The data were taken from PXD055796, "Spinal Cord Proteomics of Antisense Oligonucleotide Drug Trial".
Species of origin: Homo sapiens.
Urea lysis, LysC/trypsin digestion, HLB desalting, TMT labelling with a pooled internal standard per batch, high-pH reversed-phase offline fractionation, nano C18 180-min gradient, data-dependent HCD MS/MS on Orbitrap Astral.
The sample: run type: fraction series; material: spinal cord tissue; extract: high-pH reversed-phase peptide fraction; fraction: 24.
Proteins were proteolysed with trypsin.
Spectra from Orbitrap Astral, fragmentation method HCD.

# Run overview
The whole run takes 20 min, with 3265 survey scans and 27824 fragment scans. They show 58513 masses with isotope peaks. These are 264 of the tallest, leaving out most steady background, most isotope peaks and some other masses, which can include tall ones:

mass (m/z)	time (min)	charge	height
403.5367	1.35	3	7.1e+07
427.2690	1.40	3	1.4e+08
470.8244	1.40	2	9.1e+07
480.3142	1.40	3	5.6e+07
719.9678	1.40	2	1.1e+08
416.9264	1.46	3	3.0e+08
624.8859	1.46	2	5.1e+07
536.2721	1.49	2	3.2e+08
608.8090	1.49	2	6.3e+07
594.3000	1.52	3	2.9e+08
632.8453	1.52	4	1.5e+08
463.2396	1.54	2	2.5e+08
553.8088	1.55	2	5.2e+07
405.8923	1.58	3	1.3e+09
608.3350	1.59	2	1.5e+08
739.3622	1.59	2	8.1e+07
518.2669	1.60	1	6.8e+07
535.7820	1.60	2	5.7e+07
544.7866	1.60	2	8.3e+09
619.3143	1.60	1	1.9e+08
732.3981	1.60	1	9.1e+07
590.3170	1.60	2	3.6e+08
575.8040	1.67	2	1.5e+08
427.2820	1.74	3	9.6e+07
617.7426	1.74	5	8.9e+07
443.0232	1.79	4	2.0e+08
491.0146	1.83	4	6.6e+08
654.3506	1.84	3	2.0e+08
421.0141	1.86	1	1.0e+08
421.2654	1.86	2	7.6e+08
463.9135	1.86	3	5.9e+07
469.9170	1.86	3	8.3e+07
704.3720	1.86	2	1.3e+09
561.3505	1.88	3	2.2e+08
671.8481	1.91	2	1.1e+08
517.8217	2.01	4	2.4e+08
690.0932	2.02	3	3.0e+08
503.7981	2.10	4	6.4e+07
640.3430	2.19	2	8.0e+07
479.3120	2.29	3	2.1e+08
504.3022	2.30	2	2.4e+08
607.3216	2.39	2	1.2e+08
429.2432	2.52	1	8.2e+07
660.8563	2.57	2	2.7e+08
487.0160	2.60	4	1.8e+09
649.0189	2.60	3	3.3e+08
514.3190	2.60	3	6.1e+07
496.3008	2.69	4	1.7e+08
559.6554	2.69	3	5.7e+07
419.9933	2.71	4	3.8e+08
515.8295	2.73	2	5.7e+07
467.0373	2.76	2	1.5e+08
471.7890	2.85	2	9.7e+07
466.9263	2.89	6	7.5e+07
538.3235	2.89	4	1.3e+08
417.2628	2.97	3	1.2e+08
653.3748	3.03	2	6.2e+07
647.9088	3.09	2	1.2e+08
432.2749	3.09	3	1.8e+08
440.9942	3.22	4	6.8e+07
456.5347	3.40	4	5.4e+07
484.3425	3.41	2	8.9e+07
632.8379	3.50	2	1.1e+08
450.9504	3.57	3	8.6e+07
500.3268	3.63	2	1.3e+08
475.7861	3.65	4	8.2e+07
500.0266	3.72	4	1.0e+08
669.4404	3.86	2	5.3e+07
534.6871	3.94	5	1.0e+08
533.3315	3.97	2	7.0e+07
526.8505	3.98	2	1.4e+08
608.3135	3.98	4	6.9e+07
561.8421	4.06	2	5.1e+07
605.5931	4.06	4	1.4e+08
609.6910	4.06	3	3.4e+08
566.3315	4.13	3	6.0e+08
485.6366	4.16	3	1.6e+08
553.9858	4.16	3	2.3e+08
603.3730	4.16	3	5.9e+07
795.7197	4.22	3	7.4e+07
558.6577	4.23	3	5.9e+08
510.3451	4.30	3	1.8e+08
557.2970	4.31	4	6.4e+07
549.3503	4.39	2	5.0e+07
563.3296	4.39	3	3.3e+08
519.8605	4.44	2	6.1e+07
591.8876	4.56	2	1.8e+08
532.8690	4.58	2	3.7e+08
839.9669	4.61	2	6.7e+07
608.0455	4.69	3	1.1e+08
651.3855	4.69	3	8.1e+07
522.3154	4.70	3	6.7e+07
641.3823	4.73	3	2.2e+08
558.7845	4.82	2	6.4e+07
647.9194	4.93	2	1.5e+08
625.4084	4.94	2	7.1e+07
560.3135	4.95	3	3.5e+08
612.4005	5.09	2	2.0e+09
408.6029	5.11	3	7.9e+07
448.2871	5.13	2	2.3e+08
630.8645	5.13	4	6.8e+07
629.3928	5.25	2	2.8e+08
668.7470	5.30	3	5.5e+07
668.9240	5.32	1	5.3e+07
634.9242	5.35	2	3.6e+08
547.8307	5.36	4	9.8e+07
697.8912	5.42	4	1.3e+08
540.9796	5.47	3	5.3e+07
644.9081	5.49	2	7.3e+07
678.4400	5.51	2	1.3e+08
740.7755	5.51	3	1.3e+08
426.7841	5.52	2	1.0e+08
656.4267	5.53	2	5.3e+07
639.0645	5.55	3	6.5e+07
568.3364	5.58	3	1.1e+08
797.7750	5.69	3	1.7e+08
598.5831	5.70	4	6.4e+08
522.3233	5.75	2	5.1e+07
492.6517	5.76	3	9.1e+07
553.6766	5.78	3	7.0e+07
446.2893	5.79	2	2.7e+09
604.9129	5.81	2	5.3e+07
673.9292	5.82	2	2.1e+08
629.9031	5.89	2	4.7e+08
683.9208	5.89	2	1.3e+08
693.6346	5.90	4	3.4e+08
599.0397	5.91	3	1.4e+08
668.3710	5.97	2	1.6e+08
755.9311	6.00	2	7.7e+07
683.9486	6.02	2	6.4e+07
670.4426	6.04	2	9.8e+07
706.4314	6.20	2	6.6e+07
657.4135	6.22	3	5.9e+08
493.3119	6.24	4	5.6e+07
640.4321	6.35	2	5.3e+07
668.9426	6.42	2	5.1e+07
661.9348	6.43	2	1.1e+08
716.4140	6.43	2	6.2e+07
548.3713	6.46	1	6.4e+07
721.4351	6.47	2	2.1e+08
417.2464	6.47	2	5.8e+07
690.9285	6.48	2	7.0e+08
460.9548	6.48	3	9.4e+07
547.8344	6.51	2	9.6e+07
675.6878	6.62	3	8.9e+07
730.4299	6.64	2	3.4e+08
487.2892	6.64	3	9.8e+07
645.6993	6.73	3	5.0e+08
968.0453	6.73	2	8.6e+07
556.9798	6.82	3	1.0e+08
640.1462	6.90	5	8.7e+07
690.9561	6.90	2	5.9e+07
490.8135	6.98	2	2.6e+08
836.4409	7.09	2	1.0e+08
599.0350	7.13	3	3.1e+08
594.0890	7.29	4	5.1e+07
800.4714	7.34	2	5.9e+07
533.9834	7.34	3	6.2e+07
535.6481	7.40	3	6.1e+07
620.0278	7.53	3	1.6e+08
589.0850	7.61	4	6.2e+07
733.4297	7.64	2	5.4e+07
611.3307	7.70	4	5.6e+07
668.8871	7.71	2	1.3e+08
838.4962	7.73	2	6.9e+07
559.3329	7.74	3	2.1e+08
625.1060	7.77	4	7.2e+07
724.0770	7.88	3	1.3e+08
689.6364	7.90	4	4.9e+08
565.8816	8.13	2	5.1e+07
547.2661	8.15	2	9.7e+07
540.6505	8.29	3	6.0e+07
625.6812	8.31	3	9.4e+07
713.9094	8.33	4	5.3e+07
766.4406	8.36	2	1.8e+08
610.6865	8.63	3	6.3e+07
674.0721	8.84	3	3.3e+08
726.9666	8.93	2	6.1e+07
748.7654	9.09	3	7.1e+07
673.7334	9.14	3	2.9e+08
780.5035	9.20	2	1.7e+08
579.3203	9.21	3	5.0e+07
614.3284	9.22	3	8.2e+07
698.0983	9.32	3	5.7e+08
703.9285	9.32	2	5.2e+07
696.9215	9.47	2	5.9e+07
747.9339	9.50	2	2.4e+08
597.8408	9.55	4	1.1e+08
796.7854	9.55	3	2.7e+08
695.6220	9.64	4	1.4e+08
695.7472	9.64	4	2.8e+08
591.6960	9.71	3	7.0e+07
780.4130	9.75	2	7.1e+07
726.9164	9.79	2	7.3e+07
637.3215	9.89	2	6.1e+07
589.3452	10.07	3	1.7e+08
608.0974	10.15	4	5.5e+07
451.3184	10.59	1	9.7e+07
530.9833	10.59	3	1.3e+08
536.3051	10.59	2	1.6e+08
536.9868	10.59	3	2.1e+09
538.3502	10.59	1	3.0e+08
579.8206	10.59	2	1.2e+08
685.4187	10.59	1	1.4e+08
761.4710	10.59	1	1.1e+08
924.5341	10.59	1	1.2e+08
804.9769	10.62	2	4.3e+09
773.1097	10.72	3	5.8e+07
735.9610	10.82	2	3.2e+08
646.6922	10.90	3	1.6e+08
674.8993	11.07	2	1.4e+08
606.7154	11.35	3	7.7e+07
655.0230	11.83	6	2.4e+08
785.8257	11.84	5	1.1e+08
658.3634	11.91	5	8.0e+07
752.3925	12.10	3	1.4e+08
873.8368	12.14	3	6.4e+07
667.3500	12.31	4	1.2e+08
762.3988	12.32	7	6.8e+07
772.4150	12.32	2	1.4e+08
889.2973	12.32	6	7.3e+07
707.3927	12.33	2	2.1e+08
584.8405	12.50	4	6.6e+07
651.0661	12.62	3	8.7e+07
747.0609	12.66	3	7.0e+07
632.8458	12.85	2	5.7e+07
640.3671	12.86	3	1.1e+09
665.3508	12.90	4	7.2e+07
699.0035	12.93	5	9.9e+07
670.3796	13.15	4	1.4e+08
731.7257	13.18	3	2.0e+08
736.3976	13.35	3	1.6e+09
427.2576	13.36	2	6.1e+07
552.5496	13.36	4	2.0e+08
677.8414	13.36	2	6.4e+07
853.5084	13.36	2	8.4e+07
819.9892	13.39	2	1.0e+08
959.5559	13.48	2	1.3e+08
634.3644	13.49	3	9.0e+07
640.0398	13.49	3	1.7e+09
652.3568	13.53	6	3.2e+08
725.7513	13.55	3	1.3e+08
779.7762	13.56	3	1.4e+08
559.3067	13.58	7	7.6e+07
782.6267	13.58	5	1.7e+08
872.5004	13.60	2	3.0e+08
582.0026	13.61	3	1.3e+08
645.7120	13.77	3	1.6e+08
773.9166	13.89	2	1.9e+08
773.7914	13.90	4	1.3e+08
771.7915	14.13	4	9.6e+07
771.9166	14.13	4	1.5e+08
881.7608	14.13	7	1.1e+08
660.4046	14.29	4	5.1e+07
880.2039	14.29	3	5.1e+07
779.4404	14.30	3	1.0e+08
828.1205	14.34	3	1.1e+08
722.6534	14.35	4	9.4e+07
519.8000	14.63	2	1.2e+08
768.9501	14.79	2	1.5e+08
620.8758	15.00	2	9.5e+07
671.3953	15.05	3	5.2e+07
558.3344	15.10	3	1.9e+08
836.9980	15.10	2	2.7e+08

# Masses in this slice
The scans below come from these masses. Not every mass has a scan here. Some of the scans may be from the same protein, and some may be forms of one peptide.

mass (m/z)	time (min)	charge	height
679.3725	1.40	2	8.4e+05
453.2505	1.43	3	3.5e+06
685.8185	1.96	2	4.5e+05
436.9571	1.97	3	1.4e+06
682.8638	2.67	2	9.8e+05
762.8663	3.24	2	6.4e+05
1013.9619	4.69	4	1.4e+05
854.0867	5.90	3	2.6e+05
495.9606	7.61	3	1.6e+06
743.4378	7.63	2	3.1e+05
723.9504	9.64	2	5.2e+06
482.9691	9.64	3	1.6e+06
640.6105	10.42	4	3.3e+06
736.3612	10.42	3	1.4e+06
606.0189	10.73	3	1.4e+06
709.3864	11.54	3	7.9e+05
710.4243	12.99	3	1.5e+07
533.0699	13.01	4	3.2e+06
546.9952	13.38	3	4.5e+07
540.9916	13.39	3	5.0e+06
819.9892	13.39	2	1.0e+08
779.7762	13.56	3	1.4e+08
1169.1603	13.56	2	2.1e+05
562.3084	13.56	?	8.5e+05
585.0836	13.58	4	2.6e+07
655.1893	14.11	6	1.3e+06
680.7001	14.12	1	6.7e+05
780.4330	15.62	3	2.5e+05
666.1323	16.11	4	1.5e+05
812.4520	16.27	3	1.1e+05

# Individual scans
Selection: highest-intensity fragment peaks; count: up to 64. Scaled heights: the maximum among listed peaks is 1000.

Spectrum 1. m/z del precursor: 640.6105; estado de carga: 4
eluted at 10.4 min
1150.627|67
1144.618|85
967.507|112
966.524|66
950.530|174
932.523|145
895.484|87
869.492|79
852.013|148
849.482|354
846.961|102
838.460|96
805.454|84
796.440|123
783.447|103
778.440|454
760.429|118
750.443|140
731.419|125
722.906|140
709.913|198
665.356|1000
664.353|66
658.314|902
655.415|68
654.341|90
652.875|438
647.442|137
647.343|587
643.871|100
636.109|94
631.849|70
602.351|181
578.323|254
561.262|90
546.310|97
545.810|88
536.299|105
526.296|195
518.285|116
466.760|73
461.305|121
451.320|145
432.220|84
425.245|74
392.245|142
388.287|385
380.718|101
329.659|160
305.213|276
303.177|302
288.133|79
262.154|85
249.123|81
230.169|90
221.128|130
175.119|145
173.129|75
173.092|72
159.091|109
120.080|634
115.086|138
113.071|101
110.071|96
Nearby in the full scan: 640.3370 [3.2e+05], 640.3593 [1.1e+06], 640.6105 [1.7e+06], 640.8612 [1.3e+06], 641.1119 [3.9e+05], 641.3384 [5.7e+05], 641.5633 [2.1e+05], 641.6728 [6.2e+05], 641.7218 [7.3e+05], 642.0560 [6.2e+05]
Suggested sequence: [TMTpro]-SWSLATFRTLK[TMTpro]PEEQR with an M+2 precursor
Probability correct: 90%
Alternatives: -
Peak annotations: 120.080 is imm(F) | 159.091 is imm(W) | 173.092 is int(AT) | 175.119 is y(1) | 221.128 is int(TF-CO) | 249.123 is int(TF) | 303.177 is y(2) | 305.213 is tag ion | 329.659 is y(5)²⁺ | 392.245 is b(1) | 432.220 is y(3) | 545.810 is y(6)²⁺ | 546.310 is y(6)²⁺+i | 561.262 is y(4) | 578.323 is b(2) | 602.351 is y(7)²⁺ | 643.871 is y(8)-H2O²⁺ | 647.343 is b(3)-H2O | 647.442 is int(TLK[TMTpro]) | 652.875 is y(8)²⁺ | 658.314 is y(5) | 665.356 is b(3) | 750.443 is a(4) | 760.429 is b(4)-H2O | 778.440 is b(4) | 849.482 is b(5) | 932.523 is b(6)-H2O | 950.530 is b(6)

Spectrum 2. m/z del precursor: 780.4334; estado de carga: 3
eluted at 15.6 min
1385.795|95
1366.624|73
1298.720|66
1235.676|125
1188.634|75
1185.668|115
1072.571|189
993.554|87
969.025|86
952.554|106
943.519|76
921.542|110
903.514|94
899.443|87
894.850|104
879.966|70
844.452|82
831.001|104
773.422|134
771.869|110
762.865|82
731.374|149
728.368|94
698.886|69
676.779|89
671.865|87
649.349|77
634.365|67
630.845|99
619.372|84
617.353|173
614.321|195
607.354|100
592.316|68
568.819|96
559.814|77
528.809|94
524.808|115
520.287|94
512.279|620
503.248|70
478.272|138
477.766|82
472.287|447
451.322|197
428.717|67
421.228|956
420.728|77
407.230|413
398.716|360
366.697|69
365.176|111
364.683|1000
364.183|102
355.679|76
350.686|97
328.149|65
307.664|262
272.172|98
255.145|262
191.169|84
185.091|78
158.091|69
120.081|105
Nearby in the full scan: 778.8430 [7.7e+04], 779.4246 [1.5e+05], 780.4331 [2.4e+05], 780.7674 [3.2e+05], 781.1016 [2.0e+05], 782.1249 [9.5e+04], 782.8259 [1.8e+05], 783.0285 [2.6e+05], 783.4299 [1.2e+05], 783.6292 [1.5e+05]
Suggested sequence: [TMTpro]-DGHNLISLLEVLSGDSLPR
Probability correct: 99%
Alternatives: -
Peak annotations: 158.091 is y(1)-NH3 | 255.145 is y(2)-NH3 | 272.172 is y(2) | 307.664 is b(3)²⁺ | 355.679 is b(4)-H2O²⁺ | 364.683 is b(4)²⁺ | 421.228 is b(5)²⁺ | 472.287 is y(4) | 477.766 is b(6)²⁺ | 512.279 is b(7)-H2O²⁺ | 568.819 is b(8)-H2O²⁺ | 614.321 is b(3) | 634.365 is b(9)²⁺ | 698.886 is b(10)²⁺ | 728.368 is b(4) | 731.374 is y(7) | 844.452 is y(8) | 943.519 is y(9) | 969.025 is b(16)-H2O²⁺ | 1072.571 is y(10) | 1185.668 is y(11) | 1298.720 is y(12)

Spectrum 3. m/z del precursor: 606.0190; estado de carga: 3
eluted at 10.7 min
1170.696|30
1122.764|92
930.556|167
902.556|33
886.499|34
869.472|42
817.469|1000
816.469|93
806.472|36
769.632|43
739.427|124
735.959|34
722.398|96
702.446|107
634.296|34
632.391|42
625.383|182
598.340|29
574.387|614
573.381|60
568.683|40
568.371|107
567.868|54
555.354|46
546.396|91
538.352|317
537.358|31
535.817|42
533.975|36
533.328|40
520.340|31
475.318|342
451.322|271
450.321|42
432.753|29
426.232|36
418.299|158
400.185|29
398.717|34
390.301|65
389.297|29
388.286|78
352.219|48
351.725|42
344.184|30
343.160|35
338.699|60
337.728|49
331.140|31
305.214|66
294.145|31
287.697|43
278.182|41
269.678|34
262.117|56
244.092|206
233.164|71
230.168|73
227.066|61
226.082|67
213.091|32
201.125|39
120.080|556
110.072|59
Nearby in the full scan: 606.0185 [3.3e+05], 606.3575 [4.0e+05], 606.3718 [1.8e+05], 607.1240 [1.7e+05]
Suggested sequence: [TMTpro]-LGVQDLFNSSK[TMTpro]
Probability correct: 99%
Alternatives: -
Peak annotations: 120.080 is imm(F) | 244.092 is int(QD) | 262.117 is int(FN) | 269.678 is y(2)²⁺ | 305.214 is tag ion | 343.160 is int(VQD) | 390.301 is a(1) | 400.185 is int(GVQD) | 418.299 is b(1) | 451.322 is y(1) | 475.318 is b(2) | 520.340 is y(2)-H2O | 538.352 is y(2) | 546.396 is a(3) | 574.387 is b(3) | 625.383 is y(3) | 702.446 is b(4) | 722.398 is y(4)-NH3 | 739.427 is y(4) | 817.469 is b(5) | 869.472 is y(5)-NH3 | 886.499 is y(5) | 902.556 is a(6) | 930.556 is b(6)

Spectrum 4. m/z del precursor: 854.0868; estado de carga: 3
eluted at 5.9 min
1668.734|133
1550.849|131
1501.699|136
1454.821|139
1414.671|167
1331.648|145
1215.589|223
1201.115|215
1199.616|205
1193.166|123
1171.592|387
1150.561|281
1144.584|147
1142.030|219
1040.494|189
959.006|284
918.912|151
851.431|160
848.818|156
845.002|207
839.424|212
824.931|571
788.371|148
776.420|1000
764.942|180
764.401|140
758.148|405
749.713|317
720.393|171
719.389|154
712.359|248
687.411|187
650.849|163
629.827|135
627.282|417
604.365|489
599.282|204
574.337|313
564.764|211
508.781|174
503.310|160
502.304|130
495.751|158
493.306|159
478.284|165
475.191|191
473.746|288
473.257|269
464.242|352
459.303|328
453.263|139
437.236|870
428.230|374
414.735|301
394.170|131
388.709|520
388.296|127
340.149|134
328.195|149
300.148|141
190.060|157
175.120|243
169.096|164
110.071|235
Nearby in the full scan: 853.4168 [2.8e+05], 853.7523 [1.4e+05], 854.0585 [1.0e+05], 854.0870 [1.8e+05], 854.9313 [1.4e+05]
Suggested sequence: [TMTpro]-DALDGPAAEAEPEHSFDGLRR with an M+3 precursor
Probability correct: 50%
Alternatives: -
Peak annotations: 110.071 is imm(H) | 175.120 is y(1) | 604.365 is b(3) | 719.389 is b(4) | 720.393 is b(4)+i | 776.420 is b(5) | 1144.584 is b(9)

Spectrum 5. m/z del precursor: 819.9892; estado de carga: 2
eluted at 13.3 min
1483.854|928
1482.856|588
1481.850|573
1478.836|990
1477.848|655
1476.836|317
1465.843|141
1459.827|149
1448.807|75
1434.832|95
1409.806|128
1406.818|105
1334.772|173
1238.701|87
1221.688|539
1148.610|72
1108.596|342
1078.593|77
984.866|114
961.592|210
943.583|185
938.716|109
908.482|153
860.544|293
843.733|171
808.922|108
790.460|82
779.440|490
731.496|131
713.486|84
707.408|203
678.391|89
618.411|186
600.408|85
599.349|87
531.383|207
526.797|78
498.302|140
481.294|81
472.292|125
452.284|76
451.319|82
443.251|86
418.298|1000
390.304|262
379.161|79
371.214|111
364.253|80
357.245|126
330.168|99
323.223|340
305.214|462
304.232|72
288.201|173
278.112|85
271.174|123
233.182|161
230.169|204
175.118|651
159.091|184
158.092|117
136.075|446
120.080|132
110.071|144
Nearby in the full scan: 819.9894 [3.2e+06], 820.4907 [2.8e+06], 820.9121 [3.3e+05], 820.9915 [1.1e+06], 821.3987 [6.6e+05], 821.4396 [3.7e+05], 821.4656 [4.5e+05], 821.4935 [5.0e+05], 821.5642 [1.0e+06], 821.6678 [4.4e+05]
Suggested sequence: [TMTpro]-IISLETYNLLR
Probability correct: 99%
Alternatives: -
Peak annotations: 136.075 is imm(Y) | 158.092 is y(1)-NH3 | 175.118 is y(1) | 271.174 is y(2)-NH3 | 278.112 is int(YN) | 288.201 is y(2) | 305.214 is tag ion | 330.168 is int(SLE) | 379.161 is int(TYN) | 390.304 is a(1) | 418.298 is b(1) | 443.251 is int(ISLE) | 498.302 is y(4)-NH3 | 531.383 is b(2) | 600.408 is b(3)-H2O | 618.411 is b(3) | 678.391 is y(5) | 713.486 is b(4)-H2O | 731.496 is b(4) | 779.440 is y(6) | 860.544 is b(5) | 908.482 is y(7) | 943.583 is b(6)-H2O | 961.592 is b(6) | 1108.596 is y(9) | 1221.688 is y(10) | 1238.701 is b(8) | 1334.772 is b(9)-NH3

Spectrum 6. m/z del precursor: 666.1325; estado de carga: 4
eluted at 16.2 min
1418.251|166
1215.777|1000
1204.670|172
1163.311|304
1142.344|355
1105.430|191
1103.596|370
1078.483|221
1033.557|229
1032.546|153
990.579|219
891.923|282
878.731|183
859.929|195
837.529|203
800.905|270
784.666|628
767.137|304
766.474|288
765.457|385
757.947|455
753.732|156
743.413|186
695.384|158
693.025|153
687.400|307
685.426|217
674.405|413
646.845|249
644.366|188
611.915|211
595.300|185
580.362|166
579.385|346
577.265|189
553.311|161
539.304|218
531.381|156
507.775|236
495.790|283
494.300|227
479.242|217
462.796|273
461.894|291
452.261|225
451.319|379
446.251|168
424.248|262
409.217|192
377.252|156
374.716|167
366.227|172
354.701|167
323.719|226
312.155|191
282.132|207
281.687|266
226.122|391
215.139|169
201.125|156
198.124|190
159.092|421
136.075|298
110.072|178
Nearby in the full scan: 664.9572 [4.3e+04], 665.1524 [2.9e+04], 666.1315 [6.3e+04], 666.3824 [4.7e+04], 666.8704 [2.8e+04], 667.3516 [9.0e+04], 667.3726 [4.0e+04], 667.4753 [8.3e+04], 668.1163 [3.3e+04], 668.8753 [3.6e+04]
Suggested sequence: [TMTpro]-EIADLGEALATAVIPQWQK[TMTpro]
Probability correct: 90%
Alternatives: -
Peak annotations: 159.092 is imm(W) | 374.716 is y(3)-NH3²⁺ | 451.319 is y(1) | 495.790 is y(5)²⁺ | 579.385 is y(2) | 765.457 is y(3) | 990.579 is y(5) | 1032.546 is b(7) | 1103.596 is b(8)

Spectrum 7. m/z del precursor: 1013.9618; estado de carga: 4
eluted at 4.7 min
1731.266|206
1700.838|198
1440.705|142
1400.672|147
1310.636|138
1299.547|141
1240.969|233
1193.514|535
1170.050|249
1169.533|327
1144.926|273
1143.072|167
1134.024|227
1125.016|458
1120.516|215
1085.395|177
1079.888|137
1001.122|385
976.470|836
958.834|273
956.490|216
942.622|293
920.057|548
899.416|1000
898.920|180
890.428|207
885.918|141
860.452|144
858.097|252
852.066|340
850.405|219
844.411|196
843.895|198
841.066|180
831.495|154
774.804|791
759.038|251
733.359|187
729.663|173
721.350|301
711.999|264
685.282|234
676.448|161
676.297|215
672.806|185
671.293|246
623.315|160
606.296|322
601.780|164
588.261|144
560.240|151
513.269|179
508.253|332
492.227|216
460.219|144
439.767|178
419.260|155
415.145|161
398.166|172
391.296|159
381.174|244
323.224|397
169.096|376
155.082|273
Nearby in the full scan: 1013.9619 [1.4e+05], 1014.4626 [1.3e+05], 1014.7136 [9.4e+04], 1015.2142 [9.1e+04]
Suggested sequence: [TMTpro]-NAGNAEDPHTETQQPEATAAATSNPSSMTDTPGNPAAP
Probability correct: 60%
Alternatives: -
Peak annotations: 169.096 is y(2)-H2O | 419.260 is b(1) | 508.253 is int(PGNPAA) | 606.296 is y(7)-NH3 | 623.315 is y(7) | 844.411 is b(6)-NH3 | 890.428 is b(14)-H2O²⁺ | 899.416 is b(14)²⁺ | 976.470 is b(7) | 1125.016 is b(19)-H2O²⁺ | 1134.024 is b(19)²⁺ | 1169.533 is b(20)²⁺

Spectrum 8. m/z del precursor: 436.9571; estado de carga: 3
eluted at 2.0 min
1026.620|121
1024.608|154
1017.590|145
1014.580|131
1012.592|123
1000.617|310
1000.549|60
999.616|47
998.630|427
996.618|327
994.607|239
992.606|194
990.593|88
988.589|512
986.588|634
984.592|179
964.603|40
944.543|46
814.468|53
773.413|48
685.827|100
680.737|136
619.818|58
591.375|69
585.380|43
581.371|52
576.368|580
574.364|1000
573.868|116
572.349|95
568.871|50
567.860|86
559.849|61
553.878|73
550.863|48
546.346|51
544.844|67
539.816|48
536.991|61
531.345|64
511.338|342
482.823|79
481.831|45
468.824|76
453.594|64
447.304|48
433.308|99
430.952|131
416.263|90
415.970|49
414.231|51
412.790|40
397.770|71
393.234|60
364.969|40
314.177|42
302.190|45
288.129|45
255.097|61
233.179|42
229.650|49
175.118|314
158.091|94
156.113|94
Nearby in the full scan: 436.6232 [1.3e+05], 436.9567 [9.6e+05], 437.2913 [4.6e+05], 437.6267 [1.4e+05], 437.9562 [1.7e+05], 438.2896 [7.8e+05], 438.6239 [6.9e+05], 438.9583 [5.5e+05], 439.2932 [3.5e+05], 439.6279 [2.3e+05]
Suggested sequence: [TMTpro]-K[TMTpro]GVAGLR
Probability correct: 90%
Alternatives: -
Peak annotations: 158.091 is y(1)-NH3 | 175.118 is y(1) | 397.770 is b(2)²⁺ | 416.263 is y(4) | 430.952 is precursor-H2O³⁺ | 447.304 is b(3)²⁺ | 482.823 is b(4)²⁺ | 511.338 is b(5)²⁺ | 572.349 is y(6)

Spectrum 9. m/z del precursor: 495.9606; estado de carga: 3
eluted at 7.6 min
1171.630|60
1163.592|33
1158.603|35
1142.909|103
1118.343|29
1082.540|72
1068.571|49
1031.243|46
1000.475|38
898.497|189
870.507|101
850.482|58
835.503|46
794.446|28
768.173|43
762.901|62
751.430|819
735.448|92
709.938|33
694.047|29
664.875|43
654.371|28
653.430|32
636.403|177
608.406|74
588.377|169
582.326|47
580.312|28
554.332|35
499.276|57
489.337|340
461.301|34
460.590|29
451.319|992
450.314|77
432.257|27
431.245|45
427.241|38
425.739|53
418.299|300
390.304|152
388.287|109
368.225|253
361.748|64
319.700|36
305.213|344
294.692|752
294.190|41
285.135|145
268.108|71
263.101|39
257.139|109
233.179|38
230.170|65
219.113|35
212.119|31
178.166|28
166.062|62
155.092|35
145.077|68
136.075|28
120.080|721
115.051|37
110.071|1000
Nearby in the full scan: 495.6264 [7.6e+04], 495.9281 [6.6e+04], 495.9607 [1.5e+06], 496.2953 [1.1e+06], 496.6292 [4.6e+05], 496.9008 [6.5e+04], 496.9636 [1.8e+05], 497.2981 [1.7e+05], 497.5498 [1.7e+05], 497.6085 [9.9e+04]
Suggested sequence: [TMTpro]-IAFDFHK[TMTpro]
Probability correct: 99%
Alternatives: -
Peak annotations: 110.071 is imm(H) | 120.080 is imm(F) | 219.113 is int(AF) | 257.139 is int(FH-CO) | 263.101 is int(FD) | 285.135 is int(FH) | 294.692 is y(2)²⁺ | 305.213 is tag ion | 368.225 is y(3)²⁺ | 390.304 is a(1) | 418.299 is b(1) | 425.739 is y(4)²⁺ | 451.319 is y(1) | 489.337 is b(2) | 499.276 is y(5)²⁺ | 588.377 is y(2) | 608.406 is a(3) | 636.403 is b(3) | 735.448 is y(3) | 751.430 is b(4) | 850.482 is y(4) | 870.507 is a(5) | 898.497 is b(5) | 1068.571 is y(6)

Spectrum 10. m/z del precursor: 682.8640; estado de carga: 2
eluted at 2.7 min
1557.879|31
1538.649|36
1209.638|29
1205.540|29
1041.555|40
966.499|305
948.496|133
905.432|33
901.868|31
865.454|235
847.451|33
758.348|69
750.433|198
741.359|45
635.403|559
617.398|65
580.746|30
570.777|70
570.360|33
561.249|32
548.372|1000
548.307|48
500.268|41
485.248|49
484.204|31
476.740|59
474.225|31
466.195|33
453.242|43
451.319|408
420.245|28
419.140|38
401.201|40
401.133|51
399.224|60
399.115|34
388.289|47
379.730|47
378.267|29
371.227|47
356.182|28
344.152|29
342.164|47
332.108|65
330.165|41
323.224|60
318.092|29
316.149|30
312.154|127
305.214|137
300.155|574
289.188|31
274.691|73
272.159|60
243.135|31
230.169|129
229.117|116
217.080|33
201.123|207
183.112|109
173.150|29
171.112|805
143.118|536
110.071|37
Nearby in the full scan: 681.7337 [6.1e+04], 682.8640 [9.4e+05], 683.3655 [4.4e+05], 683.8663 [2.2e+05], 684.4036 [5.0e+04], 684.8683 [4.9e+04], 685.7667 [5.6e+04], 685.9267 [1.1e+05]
Suggested sequence: GLEVTDDSPK[TMTpro]
Probability correct: 99%
Alternatives: -
Peak annotations: 143.118 is a(2) | 171.112 is b(2) | 183.112 is int(VT-H2O) | 201.123 is int(VT) | 217.080 is int(TD) | 229.117 is int(EV) | 243.135 is int(LE) | 272.159 is a(3) | 300.155 is b(3) | 305.214 is tag ion | 312.154 is int(EVT-H2O) | 316.149 is int(VTD) | 318.092 is int(DDS) | 330.165 is int(EVT) | 332.108 is int(TDD) | 371.227 is a(4) | 399.224 is b(4) | 419.140 is int(TDDS) | 451.319 is y(1) | 500.268 is b(5) | 548.372 is y(2) | 617.398 is y(3)-H2O | 635.403 is y(3) | 750.433 is y(4) | 847.451 is y(5)-H2O | 865.454 is y(5) | 948.496 is y(6)-H2O | 966.499 is y(6)

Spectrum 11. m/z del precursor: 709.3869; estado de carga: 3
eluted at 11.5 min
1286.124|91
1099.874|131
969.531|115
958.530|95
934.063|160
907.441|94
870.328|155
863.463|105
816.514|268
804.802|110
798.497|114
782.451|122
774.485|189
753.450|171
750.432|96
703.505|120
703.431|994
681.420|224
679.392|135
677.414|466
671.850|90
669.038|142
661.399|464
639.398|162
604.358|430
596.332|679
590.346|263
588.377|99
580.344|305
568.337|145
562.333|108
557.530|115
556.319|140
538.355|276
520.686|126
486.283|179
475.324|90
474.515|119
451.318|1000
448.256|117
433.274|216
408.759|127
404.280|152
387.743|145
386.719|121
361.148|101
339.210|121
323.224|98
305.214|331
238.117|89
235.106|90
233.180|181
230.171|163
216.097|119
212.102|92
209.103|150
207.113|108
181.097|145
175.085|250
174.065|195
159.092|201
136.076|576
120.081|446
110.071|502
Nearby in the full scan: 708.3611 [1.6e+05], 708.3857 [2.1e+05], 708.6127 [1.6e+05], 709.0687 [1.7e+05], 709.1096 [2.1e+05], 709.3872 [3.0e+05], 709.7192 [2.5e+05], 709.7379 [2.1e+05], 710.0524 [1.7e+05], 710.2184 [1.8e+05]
Suggested sequence: [TMTpro]-VAEVIYC[Carbamidomethyl]SFGGTSK[TMTpro]
Probability correct: 99%
Alternatives: -
Peak annotations: 120.081 is imm(F) | 136.076 is imm(Y) | 216.097 is int(GGT) | 305.214 is tag ion | 404.280 is b(1) | 451.318 is y(1) | 475.324 is b(2) | 538.355 is y(2) | 604.358 is b(3) | 639.398 is y(3) | 679.392 is y(4)-NH3 | 703.431 is b(4) | 753.450 is y(5) | 798.497 is b(5)-H2O | 816.514 is b(5) | 969.531 is y(7)-H2O

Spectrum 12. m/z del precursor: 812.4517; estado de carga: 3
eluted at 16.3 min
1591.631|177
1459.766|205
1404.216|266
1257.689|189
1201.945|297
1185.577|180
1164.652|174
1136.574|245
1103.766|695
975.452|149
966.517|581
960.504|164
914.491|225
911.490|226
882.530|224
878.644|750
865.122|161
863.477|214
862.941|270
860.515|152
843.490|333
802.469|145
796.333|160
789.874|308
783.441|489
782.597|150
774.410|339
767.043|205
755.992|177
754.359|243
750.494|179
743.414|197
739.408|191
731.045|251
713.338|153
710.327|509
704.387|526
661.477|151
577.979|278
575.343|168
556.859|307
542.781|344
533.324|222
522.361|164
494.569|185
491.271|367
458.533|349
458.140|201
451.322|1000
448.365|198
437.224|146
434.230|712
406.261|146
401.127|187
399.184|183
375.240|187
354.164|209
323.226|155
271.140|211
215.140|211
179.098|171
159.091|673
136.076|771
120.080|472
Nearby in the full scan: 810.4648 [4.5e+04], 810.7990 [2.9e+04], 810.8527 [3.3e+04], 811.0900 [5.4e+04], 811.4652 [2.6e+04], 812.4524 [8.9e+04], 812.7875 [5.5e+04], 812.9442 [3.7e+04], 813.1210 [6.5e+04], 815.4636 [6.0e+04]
Suggested sequence: [TMTpro]-GNVEYVVLLDWFSSAK[TMTpro]
Probability correct: 90%
Alternatives: -
Peak annotations: 120.080 is imm(F) | 136.076 is imm(Y) | 159.091 is imm(W) | 451.322 is y(1) | 522.361 is y(2) | 575.343 is b(3) | 704.387 is b(4) | 843.490 is y(5) | 966.517 is b(6) | 1257.689 is y(8)

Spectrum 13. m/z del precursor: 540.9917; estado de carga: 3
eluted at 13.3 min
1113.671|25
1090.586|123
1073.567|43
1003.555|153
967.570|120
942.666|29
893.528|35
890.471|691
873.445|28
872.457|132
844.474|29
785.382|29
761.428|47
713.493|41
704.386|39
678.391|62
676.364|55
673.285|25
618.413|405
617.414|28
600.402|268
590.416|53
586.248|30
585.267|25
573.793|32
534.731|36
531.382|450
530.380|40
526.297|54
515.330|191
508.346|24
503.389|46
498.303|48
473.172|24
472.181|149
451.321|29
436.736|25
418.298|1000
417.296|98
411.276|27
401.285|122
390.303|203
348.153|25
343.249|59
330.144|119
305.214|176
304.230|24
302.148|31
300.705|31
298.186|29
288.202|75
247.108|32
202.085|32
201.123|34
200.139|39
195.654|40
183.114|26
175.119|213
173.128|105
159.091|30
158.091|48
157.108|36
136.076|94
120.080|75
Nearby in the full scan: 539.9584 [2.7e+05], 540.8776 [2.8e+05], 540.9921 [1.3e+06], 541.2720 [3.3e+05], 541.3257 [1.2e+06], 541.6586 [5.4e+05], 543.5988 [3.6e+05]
Relative to scan 5, the neutral mass is about 18.01 Da lighter. The peaks in common include scan 5's b(1), b(2), b(3), y(1), y(2) and y(5). Shifted by that mass: scan 5's y(6) to 761.428, y(7) to 890.471, y(9) to 1090.586.
Suggested sequence: [TMTpro]-IISLET[Dehydrated]YNLLR
Probability correct: 85%
Alternatives: [TMTpro]-IISLE[Dehydrated]TYNLLR, 5%
The fragments leave the site open.
Peak annotations for the first candidate: 136.076 is imm(Y) | 157.108 is y(1)-H2O | 158.091 is y(1)-NH3 | 173.128 is int(IS-CO) | 175.119 is y(1) | 183.114 is int(IS-H2O) | 201.123 is int(IS) | 247.108 is int(T[Dehydrated]Y) | 288.202 is y(2) | 305.214 is tag ion | 390.303 is a(1) | 401.285 is y(3) | 418.298 is b(1) | 436.736 is y(7)-H2O²⁺ | 498.303 is y(4)-NH3 | 503.389 is a(2) | 515.330 is y(4) | 531.382 is b(2) | 590.416 is a(3) | 600.402 is b(3)-H2O | 618.413 is b(3) | 678.391 is y(5) | 713.493 is b(4)-H2O | 761.428 is y(6) | 872.457 is y(7)-H2O | 873.445 is y(7)-NH3 | 890.471 is y(7) | 1003.555 is y(8) | 1073.567 is y(9)-NH3 | 1090.586 is y(9)

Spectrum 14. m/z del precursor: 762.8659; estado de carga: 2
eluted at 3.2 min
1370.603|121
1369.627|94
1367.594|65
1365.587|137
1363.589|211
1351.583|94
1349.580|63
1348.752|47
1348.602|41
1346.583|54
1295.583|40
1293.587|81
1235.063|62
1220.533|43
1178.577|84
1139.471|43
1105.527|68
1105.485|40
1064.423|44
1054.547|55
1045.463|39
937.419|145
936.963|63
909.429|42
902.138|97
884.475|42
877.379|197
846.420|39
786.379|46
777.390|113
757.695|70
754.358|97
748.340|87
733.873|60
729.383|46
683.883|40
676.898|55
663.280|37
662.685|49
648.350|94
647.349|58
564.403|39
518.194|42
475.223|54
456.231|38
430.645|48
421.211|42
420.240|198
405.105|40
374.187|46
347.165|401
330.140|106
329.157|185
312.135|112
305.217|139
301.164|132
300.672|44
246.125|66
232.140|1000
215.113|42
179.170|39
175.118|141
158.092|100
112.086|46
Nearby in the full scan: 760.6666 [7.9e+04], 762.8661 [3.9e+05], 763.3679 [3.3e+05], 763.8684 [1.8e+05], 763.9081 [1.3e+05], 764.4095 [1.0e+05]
Suggested sequence: [TMTpro]-DIDEC[Carbamidomethyl]LQN[Deamidated]GR
Probability correct: 99%
Alternatives: -
Peak annotations: 112.086 is imm(R-NH3) | 158.092 is y(1)-NH3 | 175.118 is y(1) | 215.113 is y(2)-NH3 | 232.140 is y(2) | 329.157 is y(3)-H2O | 330.140 is y(3)-NH3 | 347.165 is y(3) | 405.105 is int(DEC[Carbamidomethyl]) | 420.240 is b(1) | 475.223 is y(4) | 648.350 is b(3) | 748.340 is y(6) | 754.358 is precursor-NH3²⁺ | 777.390 is b(4) | 877.379 is y(7) | 909.429 is a(5) | 937.419 is b(5) | 1105.485 is y(9) | 1178.577 is b(7) | 1293.587 is b(8)

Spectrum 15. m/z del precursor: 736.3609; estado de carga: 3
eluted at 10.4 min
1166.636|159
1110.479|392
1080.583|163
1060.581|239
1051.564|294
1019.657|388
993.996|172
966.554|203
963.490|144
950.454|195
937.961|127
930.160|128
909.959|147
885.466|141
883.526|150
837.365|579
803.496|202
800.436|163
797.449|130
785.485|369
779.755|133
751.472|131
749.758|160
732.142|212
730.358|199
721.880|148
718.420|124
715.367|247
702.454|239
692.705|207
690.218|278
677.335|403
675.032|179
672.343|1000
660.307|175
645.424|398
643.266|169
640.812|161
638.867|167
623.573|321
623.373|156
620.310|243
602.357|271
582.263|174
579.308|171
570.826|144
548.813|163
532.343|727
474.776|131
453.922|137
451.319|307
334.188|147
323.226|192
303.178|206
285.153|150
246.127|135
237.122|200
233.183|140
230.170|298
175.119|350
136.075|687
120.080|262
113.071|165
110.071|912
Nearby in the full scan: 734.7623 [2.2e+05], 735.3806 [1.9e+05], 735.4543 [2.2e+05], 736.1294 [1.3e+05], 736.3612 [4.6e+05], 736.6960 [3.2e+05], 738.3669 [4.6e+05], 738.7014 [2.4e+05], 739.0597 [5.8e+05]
Suggested sequence: [TMTpro]-NLIGTYMC[Carbamidomethyl]IC[Carbamidomethyl]GPGYQR
Probability correct: 99%
Alternatives: -
Peak annotations: 136.075 is imm(Y) | 175.119 is y(1) | 303.178 is y(2) | 532.343 is b(2) | 620.310 is y(5) | 645.424 is b(3) | 660.307 is y(6)-NH3 | 677.335 is y(6) | 702.454 is b(4) | 730.358 is precursor-H2O³⁺ | 785.485 is b(5)-H2O | 803.496 is b(5) | 837.365 is y(7) | 950.454 is y(8) | 966.554 is b(6) | 1080.583 is b(7)-NH3 | 1110.479 is y(9)

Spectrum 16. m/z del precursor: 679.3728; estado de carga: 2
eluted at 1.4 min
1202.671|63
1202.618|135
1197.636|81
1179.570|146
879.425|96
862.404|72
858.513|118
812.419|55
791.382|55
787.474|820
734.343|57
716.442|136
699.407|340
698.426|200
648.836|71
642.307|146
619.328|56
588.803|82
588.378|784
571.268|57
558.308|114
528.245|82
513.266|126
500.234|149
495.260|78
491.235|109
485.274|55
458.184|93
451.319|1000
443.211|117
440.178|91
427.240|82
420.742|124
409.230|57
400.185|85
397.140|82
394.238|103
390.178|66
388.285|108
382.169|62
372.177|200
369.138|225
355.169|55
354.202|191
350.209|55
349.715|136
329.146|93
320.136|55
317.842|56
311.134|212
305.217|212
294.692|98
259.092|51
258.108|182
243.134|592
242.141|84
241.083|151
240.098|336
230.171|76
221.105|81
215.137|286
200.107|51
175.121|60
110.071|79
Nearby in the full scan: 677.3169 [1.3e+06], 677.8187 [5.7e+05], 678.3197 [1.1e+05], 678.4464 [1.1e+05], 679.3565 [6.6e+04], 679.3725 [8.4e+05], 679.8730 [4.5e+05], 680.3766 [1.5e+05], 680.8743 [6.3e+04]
Suggested sequence: LEEQAAQHK[TMTpro]
Probability correct: 99%
Alternatives: -
Peak annotations: 110.071 is imm(H) | 215.137 is a(2) | 240.098 is int(EQ-H2O) | 241.083 is int(EE-H2O) | 243.134 is b(2) | 258.108 is int(EQ) | 259.092 is int(EE) | 311.134 is int(EQA-H2O) | 329.146 is int(EQA) | 372.177 is b(3) | 394.238 is y(4)²⁺ | 400.185 is int(EQAA) | 451.319 is y(1) | 458.184 is int(EEQA) | 485.274 is y(6)-NH3²⁺ | 500.234 is b(4) | 558.308 is y(7)²⁺ | 571.268 is b(5) | 588.378 is y(2) | 642.307 is b(6) | 698.426 is y(3)-H2O | 699.407 is y(3)-NH3 | 716.442 is y(3) | 787.474 is y(4) | 858.513 is y(5)

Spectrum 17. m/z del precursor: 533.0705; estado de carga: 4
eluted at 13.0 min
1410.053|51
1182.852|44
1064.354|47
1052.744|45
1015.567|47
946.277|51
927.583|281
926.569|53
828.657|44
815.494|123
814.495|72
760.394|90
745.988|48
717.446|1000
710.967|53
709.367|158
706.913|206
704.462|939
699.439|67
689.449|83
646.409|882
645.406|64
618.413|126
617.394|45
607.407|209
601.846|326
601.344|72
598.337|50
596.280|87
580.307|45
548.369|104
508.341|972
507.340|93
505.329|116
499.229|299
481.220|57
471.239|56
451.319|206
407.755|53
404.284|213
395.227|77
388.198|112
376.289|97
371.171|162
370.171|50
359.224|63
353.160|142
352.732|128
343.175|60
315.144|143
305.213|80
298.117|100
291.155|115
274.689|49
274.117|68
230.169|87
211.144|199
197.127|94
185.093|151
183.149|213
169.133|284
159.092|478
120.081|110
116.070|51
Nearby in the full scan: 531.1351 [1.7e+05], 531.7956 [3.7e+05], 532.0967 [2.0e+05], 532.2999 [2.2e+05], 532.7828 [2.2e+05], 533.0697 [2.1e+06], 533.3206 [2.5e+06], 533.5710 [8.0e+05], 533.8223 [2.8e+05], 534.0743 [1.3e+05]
Suggested sequence: [TMTpro]-VELAPLPSWQPVGK[TMTpro]
Probability correct: 99%
Alternatives: -
Peak annotations: 159.092 is imm(W) | 169.133 is int(PV-CO) | 183.149 is int(PL-CO) | 185.093 is int(PS) | 197.127 is int(PV) | 211.144 is int(PL) | 274.117 is int(SW) | 305.213 is tag ion | 315.144 is int(WQ) | 352.732 is y(4)²⁺ | 353.160 is int(PSW-H2O) | 371.171 is int(PSW) | 376.289 is a(1) | 395.227 is int(PLPS) | 404.284 is b(1) | 451.319 is y(1) | 499.229 is int(PSWQ) | 505.329 is a(2) | 508.341 is y(2) | 596.280 is int(PSWQP) | 601.846 is y(8)²⁺ | 607.407 is y(3) | 618.413 is a(3) | 646.409 is b(3) | 689.449 is a(4) | 699.439 is b(4)-H2O | 704.462 is y(4) | 706.913 is y(10)²⁺ | 709.367 is int(PLPSWQ) | 717.446 is b(4) | 814.495 is b(5) | 815.494 is y(5)-NH3 | 927.583 is b(6)

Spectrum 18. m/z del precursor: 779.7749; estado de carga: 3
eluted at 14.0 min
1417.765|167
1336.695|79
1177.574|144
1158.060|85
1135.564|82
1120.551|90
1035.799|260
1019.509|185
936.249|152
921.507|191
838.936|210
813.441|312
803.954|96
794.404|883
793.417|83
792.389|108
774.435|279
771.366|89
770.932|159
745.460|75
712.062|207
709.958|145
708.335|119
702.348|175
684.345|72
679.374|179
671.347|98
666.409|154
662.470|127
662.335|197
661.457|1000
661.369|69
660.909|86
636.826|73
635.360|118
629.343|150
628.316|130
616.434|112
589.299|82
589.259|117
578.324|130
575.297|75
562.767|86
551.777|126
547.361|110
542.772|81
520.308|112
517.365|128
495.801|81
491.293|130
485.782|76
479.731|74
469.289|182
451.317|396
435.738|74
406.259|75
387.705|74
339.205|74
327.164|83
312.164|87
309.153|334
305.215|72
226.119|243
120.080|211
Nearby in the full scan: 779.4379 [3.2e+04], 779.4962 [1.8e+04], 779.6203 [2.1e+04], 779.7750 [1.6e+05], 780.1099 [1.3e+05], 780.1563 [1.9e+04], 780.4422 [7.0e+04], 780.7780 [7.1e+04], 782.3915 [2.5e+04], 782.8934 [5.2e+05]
Suggested sequence: [TMTpro]-C[Carbamidomethyl]ITDPQTGLC[Carbamidomethyl]LLPLK[TMTpro]
Probability correct: 99%
Alternatives: -
Peak annotations: 305.215 is tag ion | 309.153 is int(PQT-H2O) | 327.164 is int(PQT) | 451.317 is y(1) | 578.324 is b(2) | 661.369 is b(3)-H2O | 661.457 is y(3) | 679.374 is b(3) | 794.404 is b(4) | 1019.509 is b(6) | 1120.551 is b(7) | 1177.574 is b(8)

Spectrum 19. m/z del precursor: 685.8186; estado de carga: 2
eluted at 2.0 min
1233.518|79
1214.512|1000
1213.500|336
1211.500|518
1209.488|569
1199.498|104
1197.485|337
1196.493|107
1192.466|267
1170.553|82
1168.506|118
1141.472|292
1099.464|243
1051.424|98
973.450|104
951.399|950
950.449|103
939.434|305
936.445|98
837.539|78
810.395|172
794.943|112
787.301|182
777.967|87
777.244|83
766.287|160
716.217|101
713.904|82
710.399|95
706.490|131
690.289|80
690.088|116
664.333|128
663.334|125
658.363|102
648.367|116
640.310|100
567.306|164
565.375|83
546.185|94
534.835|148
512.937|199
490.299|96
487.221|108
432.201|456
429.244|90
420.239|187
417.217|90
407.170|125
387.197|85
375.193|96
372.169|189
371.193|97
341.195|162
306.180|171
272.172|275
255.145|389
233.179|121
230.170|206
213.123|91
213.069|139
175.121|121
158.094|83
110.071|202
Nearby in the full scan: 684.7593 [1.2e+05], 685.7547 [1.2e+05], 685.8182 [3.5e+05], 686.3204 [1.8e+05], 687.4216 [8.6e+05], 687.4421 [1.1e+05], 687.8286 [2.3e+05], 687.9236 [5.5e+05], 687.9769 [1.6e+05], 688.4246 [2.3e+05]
Suggested sequence: [TMTpro]-DFNEEC[Carbamidomethyl]PR
Probability correct: 99%
Alternatives: -
Peak annotations: 158.094 is y(1)-NH3 | 175.121 is y(1) | 255.145 is y(2)-NH3 | 272.172 is y(2) | 420.239 is b(1) | 432.201 is y(3) | 567.306 is b(2) | 663.334 is b(3)-H2O | 664.333 is b(3)-NH3 | 690.289 is y(5) | 787.301 is y(6)-NH3 | 810.395 is b(4) | 939.434 is b(5) | 951.399 is y(7) | 1099.464 is b(6)

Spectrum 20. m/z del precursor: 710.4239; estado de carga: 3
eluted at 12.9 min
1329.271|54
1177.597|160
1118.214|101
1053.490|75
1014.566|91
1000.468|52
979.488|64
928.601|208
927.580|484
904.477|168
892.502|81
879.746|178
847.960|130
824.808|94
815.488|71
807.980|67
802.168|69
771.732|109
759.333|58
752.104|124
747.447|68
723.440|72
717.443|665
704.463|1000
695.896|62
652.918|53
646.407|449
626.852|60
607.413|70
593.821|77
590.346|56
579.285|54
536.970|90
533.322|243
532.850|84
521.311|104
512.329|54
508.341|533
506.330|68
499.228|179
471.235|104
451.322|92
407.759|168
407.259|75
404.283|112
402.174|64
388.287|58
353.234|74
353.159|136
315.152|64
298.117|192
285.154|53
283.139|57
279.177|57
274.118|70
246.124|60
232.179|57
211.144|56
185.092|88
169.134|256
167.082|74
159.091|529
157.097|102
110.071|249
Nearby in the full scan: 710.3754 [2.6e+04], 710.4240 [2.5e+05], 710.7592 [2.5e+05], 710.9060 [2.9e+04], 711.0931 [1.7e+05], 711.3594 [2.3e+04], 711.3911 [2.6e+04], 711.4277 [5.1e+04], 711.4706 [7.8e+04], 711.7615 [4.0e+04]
Same neutral mass as scan 17, at another charge and at about the same time. Recurring here: that scan's b(1), b(3), b(4), b(6), y(1), y(2), y(3) and y(4).
Suggested sequence: [TMTpro]-VELAPLPSWQPVGK[TMTpro]
Probability correct: 99%
Alternatives: -
Peak annotations: 157.097 is int(VG) | 159.091 is imm(W) | 167.082 is int(PS-H2O) | 185.092 is int(PS) | 211.144 is int(PL) | 246.124 is int(SW-CO) | 274.118 is int(SW) | 402.174 is int(SWQ) | 404.283 is b(1) | 451.322 is y(1) | 499.228 is int(PSWQ) | 508.341 is y(2) | 533.322 is b(2) | 607.413 is y(3) | 646.407 is b(3) | 704.463 is y(4) | 717.443 is b(4) | 815.488 is y(5)-NH3 | 927.580 is b(6)

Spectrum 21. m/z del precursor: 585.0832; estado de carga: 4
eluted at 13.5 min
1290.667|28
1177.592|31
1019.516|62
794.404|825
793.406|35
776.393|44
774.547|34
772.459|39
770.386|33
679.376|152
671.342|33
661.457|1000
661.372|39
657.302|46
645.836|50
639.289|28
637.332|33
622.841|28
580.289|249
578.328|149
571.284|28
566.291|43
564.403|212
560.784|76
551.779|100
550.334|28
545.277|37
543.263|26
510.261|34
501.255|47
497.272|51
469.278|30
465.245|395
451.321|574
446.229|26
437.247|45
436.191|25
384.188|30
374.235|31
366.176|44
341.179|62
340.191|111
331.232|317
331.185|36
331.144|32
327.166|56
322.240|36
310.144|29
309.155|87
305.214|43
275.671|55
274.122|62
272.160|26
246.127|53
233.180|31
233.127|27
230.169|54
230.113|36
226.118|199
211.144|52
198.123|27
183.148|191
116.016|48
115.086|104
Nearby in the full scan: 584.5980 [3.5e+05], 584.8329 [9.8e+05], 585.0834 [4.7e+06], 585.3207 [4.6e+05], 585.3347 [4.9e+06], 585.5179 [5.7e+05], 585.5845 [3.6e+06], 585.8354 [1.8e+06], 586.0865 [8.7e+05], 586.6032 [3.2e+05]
Same neutral mass as scan 18, at another charge and at about the same time. Shared peaks include scan 18's b(2), b(3), b(4), b(6), b(8), y(1) and y(3).
Suggested sequence: [TMTpro]-C[Carbamidomethyl]ITDPQTGLC[Carbamidomethyl]LLPLK[TMTpro]
Probability correct: 99%
Alternatives: -
Peak annotations: 183.148 is int(LP-CO) | 198.123 is int(PQ-CO) | 211.144 is int(LP) | 226.118 is int(PQ) | 230.113 is int(QT) | 246.127 is int(LC[Carbamidomethyl]-CO) | 272.160 is int(TGL) | 274.122 is int(LC[Carbamidomethyl]) | 305.214 is tag ion | 309.155 is int(PQT-H2O) | 327.166 is int(PQT) | 331.144 is int(GLC[Carbamidomethyl]) | 331.232 is y(3)²⁺ | 384.188 is int(PQTG) | 437.247 is a(1) | 451.321 is y(1) | 465.245 is b(1) | 497.272 is int(PQTGL) | 550.334 is a(2) | 564.403 is y(2) | 578.328 is b(2) | 657.302 is int(PQTGLC[Carbamidomethyl]) | 661.372 is b(3)-H2O | 661.457 is y(3) | 679.376 is b(3) | 772.459 is y(11)²⁺ | 774.547 is y(4) | 776.393 is b(4)-H2O | 794.404 is b(4) | 1019.516 is b(6) | 1177.592 is b(8) | 1290.667 is b(9)

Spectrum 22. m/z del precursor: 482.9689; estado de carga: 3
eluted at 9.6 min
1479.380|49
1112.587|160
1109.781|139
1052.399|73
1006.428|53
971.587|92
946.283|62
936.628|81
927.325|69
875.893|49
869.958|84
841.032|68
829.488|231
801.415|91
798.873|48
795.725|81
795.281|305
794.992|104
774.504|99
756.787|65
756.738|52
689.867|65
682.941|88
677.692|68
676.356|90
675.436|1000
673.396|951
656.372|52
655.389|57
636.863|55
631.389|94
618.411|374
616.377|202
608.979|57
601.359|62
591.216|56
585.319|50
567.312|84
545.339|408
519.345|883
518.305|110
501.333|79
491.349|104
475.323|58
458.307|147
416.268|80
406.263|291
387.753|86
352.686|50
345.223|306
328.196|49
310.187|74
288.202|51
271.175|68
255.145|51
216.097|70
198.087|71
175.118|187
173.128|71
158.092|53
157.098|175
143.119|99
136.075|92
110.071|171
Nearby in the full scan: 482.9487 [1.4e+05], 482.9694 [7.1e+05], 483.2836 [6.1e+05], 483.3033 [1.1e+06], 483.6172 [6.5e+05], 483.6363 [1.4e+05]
Suggested sequence: [TMTpro]-TLVGVGASLGLR
Probability correct: 99%
Alternatives: -
Peak annotations: 157.098 is int(VG) | 158.092 is y(1)-NH3 | 175.118 is y(1) | 198.087 is int(GAS-H2O) | 216.097 is int(GAS) | 271.175 is y(2)-NH3 | 288.202 is y(2) | 328.196 is y(3)-NH3 | 345.223 is y(3) | 406.263 is b(1) | 458.307 is y(4) | 491.349 is a(2) | 501.333 is b(2)-H2O | 519.345 is b(2) | 545.339 is y(5) | 616.377 is y(6) | 618.411 is b(3) | 655.389 is y(7)-H2O | 656.372 is y(7)-NH3 | 673.396 is y(7) | 675.436 is b(4) | 774.504 is b(5) | 829.488 is y(9) | 971.587 is b(8)-H2O

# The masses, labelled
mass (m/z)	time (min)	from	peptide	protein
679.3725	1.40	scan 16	LEEQAAQHK[TMTpro]	PLEC
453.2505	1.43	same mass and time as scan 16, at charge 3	LEEQAAQHK[TMTpro]	PLEC
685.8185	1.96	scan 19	[TMTpro]-DFNEEC[Carbamidomethyl]PR	ILK
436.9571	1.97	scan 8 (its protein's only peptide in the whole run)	[TMTpro]-K[TMTpro]GVAGLR	RNF146 (rests on one peptide)
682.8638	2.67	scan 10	GLEVTDDSPK[TMTpro]	AARS1
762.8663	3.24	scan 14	[TMTpro]-DIDEC[Carbamidomethyl]LQN[Deamidated]GR	FBN1
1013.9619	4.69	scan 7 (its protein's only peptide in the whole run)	[TMTpro]-NAGNAEDPHTETQQPEATAAATSNPSSMTDTPGNPAAP (uncertain)	BAG3, if the peptide is right (rests on one peptide)
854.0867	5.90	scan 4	[TMTpro]-DALDGPAAEAEPEHSFDGLRR with an M+3 precursor (uncertain)	PLEC, if the peptide is right
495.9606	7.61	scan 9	[TMTpro]-IAFDFHK[TMTpro]	SACM1L
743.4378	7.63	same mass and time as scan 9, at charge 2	[TMTpro]-IAFDFHK[TMTpro]	SACM1L
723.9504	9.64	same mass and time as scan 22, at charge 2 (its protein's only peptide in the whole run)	[TMTpro]-TLVGVGASLGLR	TYMP (rests on one peptide)
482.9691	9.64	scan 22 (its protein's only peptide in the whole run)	[TMTpro]-TLVGVGASLGLR	TYMP (rests on one peptide)
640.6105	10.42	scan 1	[TMTpro]-SWSLATFRTLK[TMTpro]PEEQR with an M+2 precursor	PLEC
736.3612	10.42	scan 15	[TMTpro]-NLIGTYMC[Carbamidomethyl]IC[Carbamidomethyl]GPGYQR	FBN1
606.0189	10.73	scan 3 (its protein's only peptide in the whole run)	[TMTpro]-LGVQDLFNSSK[TMTpro]	SERPINB1 (rests on one peptide)
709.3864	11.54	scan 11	[TMTpro]-VAEVIYC[Carbamidomethyl]SFGGTSK[TMTpro]	USP32
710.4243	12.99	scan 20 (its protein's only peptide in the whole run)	[TMTpro]-VELAPLPSWQPVGK[TMTpro]	ICAM1 (rests on one peptide)
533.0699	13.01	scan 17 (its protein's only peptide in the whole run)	[TMTpro]-VELAPLPSWQPVGK[TMTpro]	ICAM1 (rests on one peptide)
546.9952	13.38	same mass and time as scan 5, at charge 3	[TMTpro]-IISLETYNLLR	PLEC
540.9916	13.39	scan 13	[TMTpro]-IISLET[Dehydrated]YNLLR (site uncertain)	PLEC
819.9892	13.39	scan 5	[TMTpro]-IISLETYNLLR	PLEC
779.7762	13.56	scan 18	[TMTpro]-C[Carbamidomethyl]ITDPQTGLC[Carbamidomethyl]LLPLK[TMTpro]	PLEC
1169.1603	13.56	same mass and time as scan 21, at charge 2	[TMTpro]-C[Carbamidomethyl]ITDPQTGLC[Carbamidomethyl]LLPLK[TMTpro]	PLEC
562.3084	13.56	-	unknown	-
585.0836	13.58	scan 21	[TMTpro]-C[Carbamidomethyl]ITDPQTGLC[Carbamidomethyl]LLPLK[TMTpro]	PLEC
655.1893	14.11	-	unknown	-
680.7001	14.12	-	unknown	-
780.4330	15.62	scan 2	[TMTpro]-DGHNLISLLEVLSGDSLPR	PLEC
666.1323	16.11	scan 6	[TMTpro]-EIADLGEALATAVIPQWQK[TMTpro]	AARS1
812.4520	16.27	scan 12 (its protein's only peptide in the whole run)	[TMTpro]-GNVEYVVLLDWFSSAK[TMTpro]	USP8 (rests on one peptide)

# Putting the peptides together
- Scans 1, 2, 5, 13, 16, 18 and 21: 5 peptides of Plectin (PLEC, Q15149). These scans cover residues 209-227, 1045-1060, 2017-2025, 3794-3804 and 4245-4259 of its 4684 residues. Scan 4 may belong here too.
- Scans 6 and 10: 2 peptides of Alanine--tRNA ligase, cytoplasmic (AARS1, P49588). These scans cover residues 477-486 and 794-812 of its 968 residues.
- Scans 14 and 15: 2 peptides of Fibrillin-1 (FBN1, P35555). These scans cover residues 530-539 and 2267-2282 of its 2871 residues.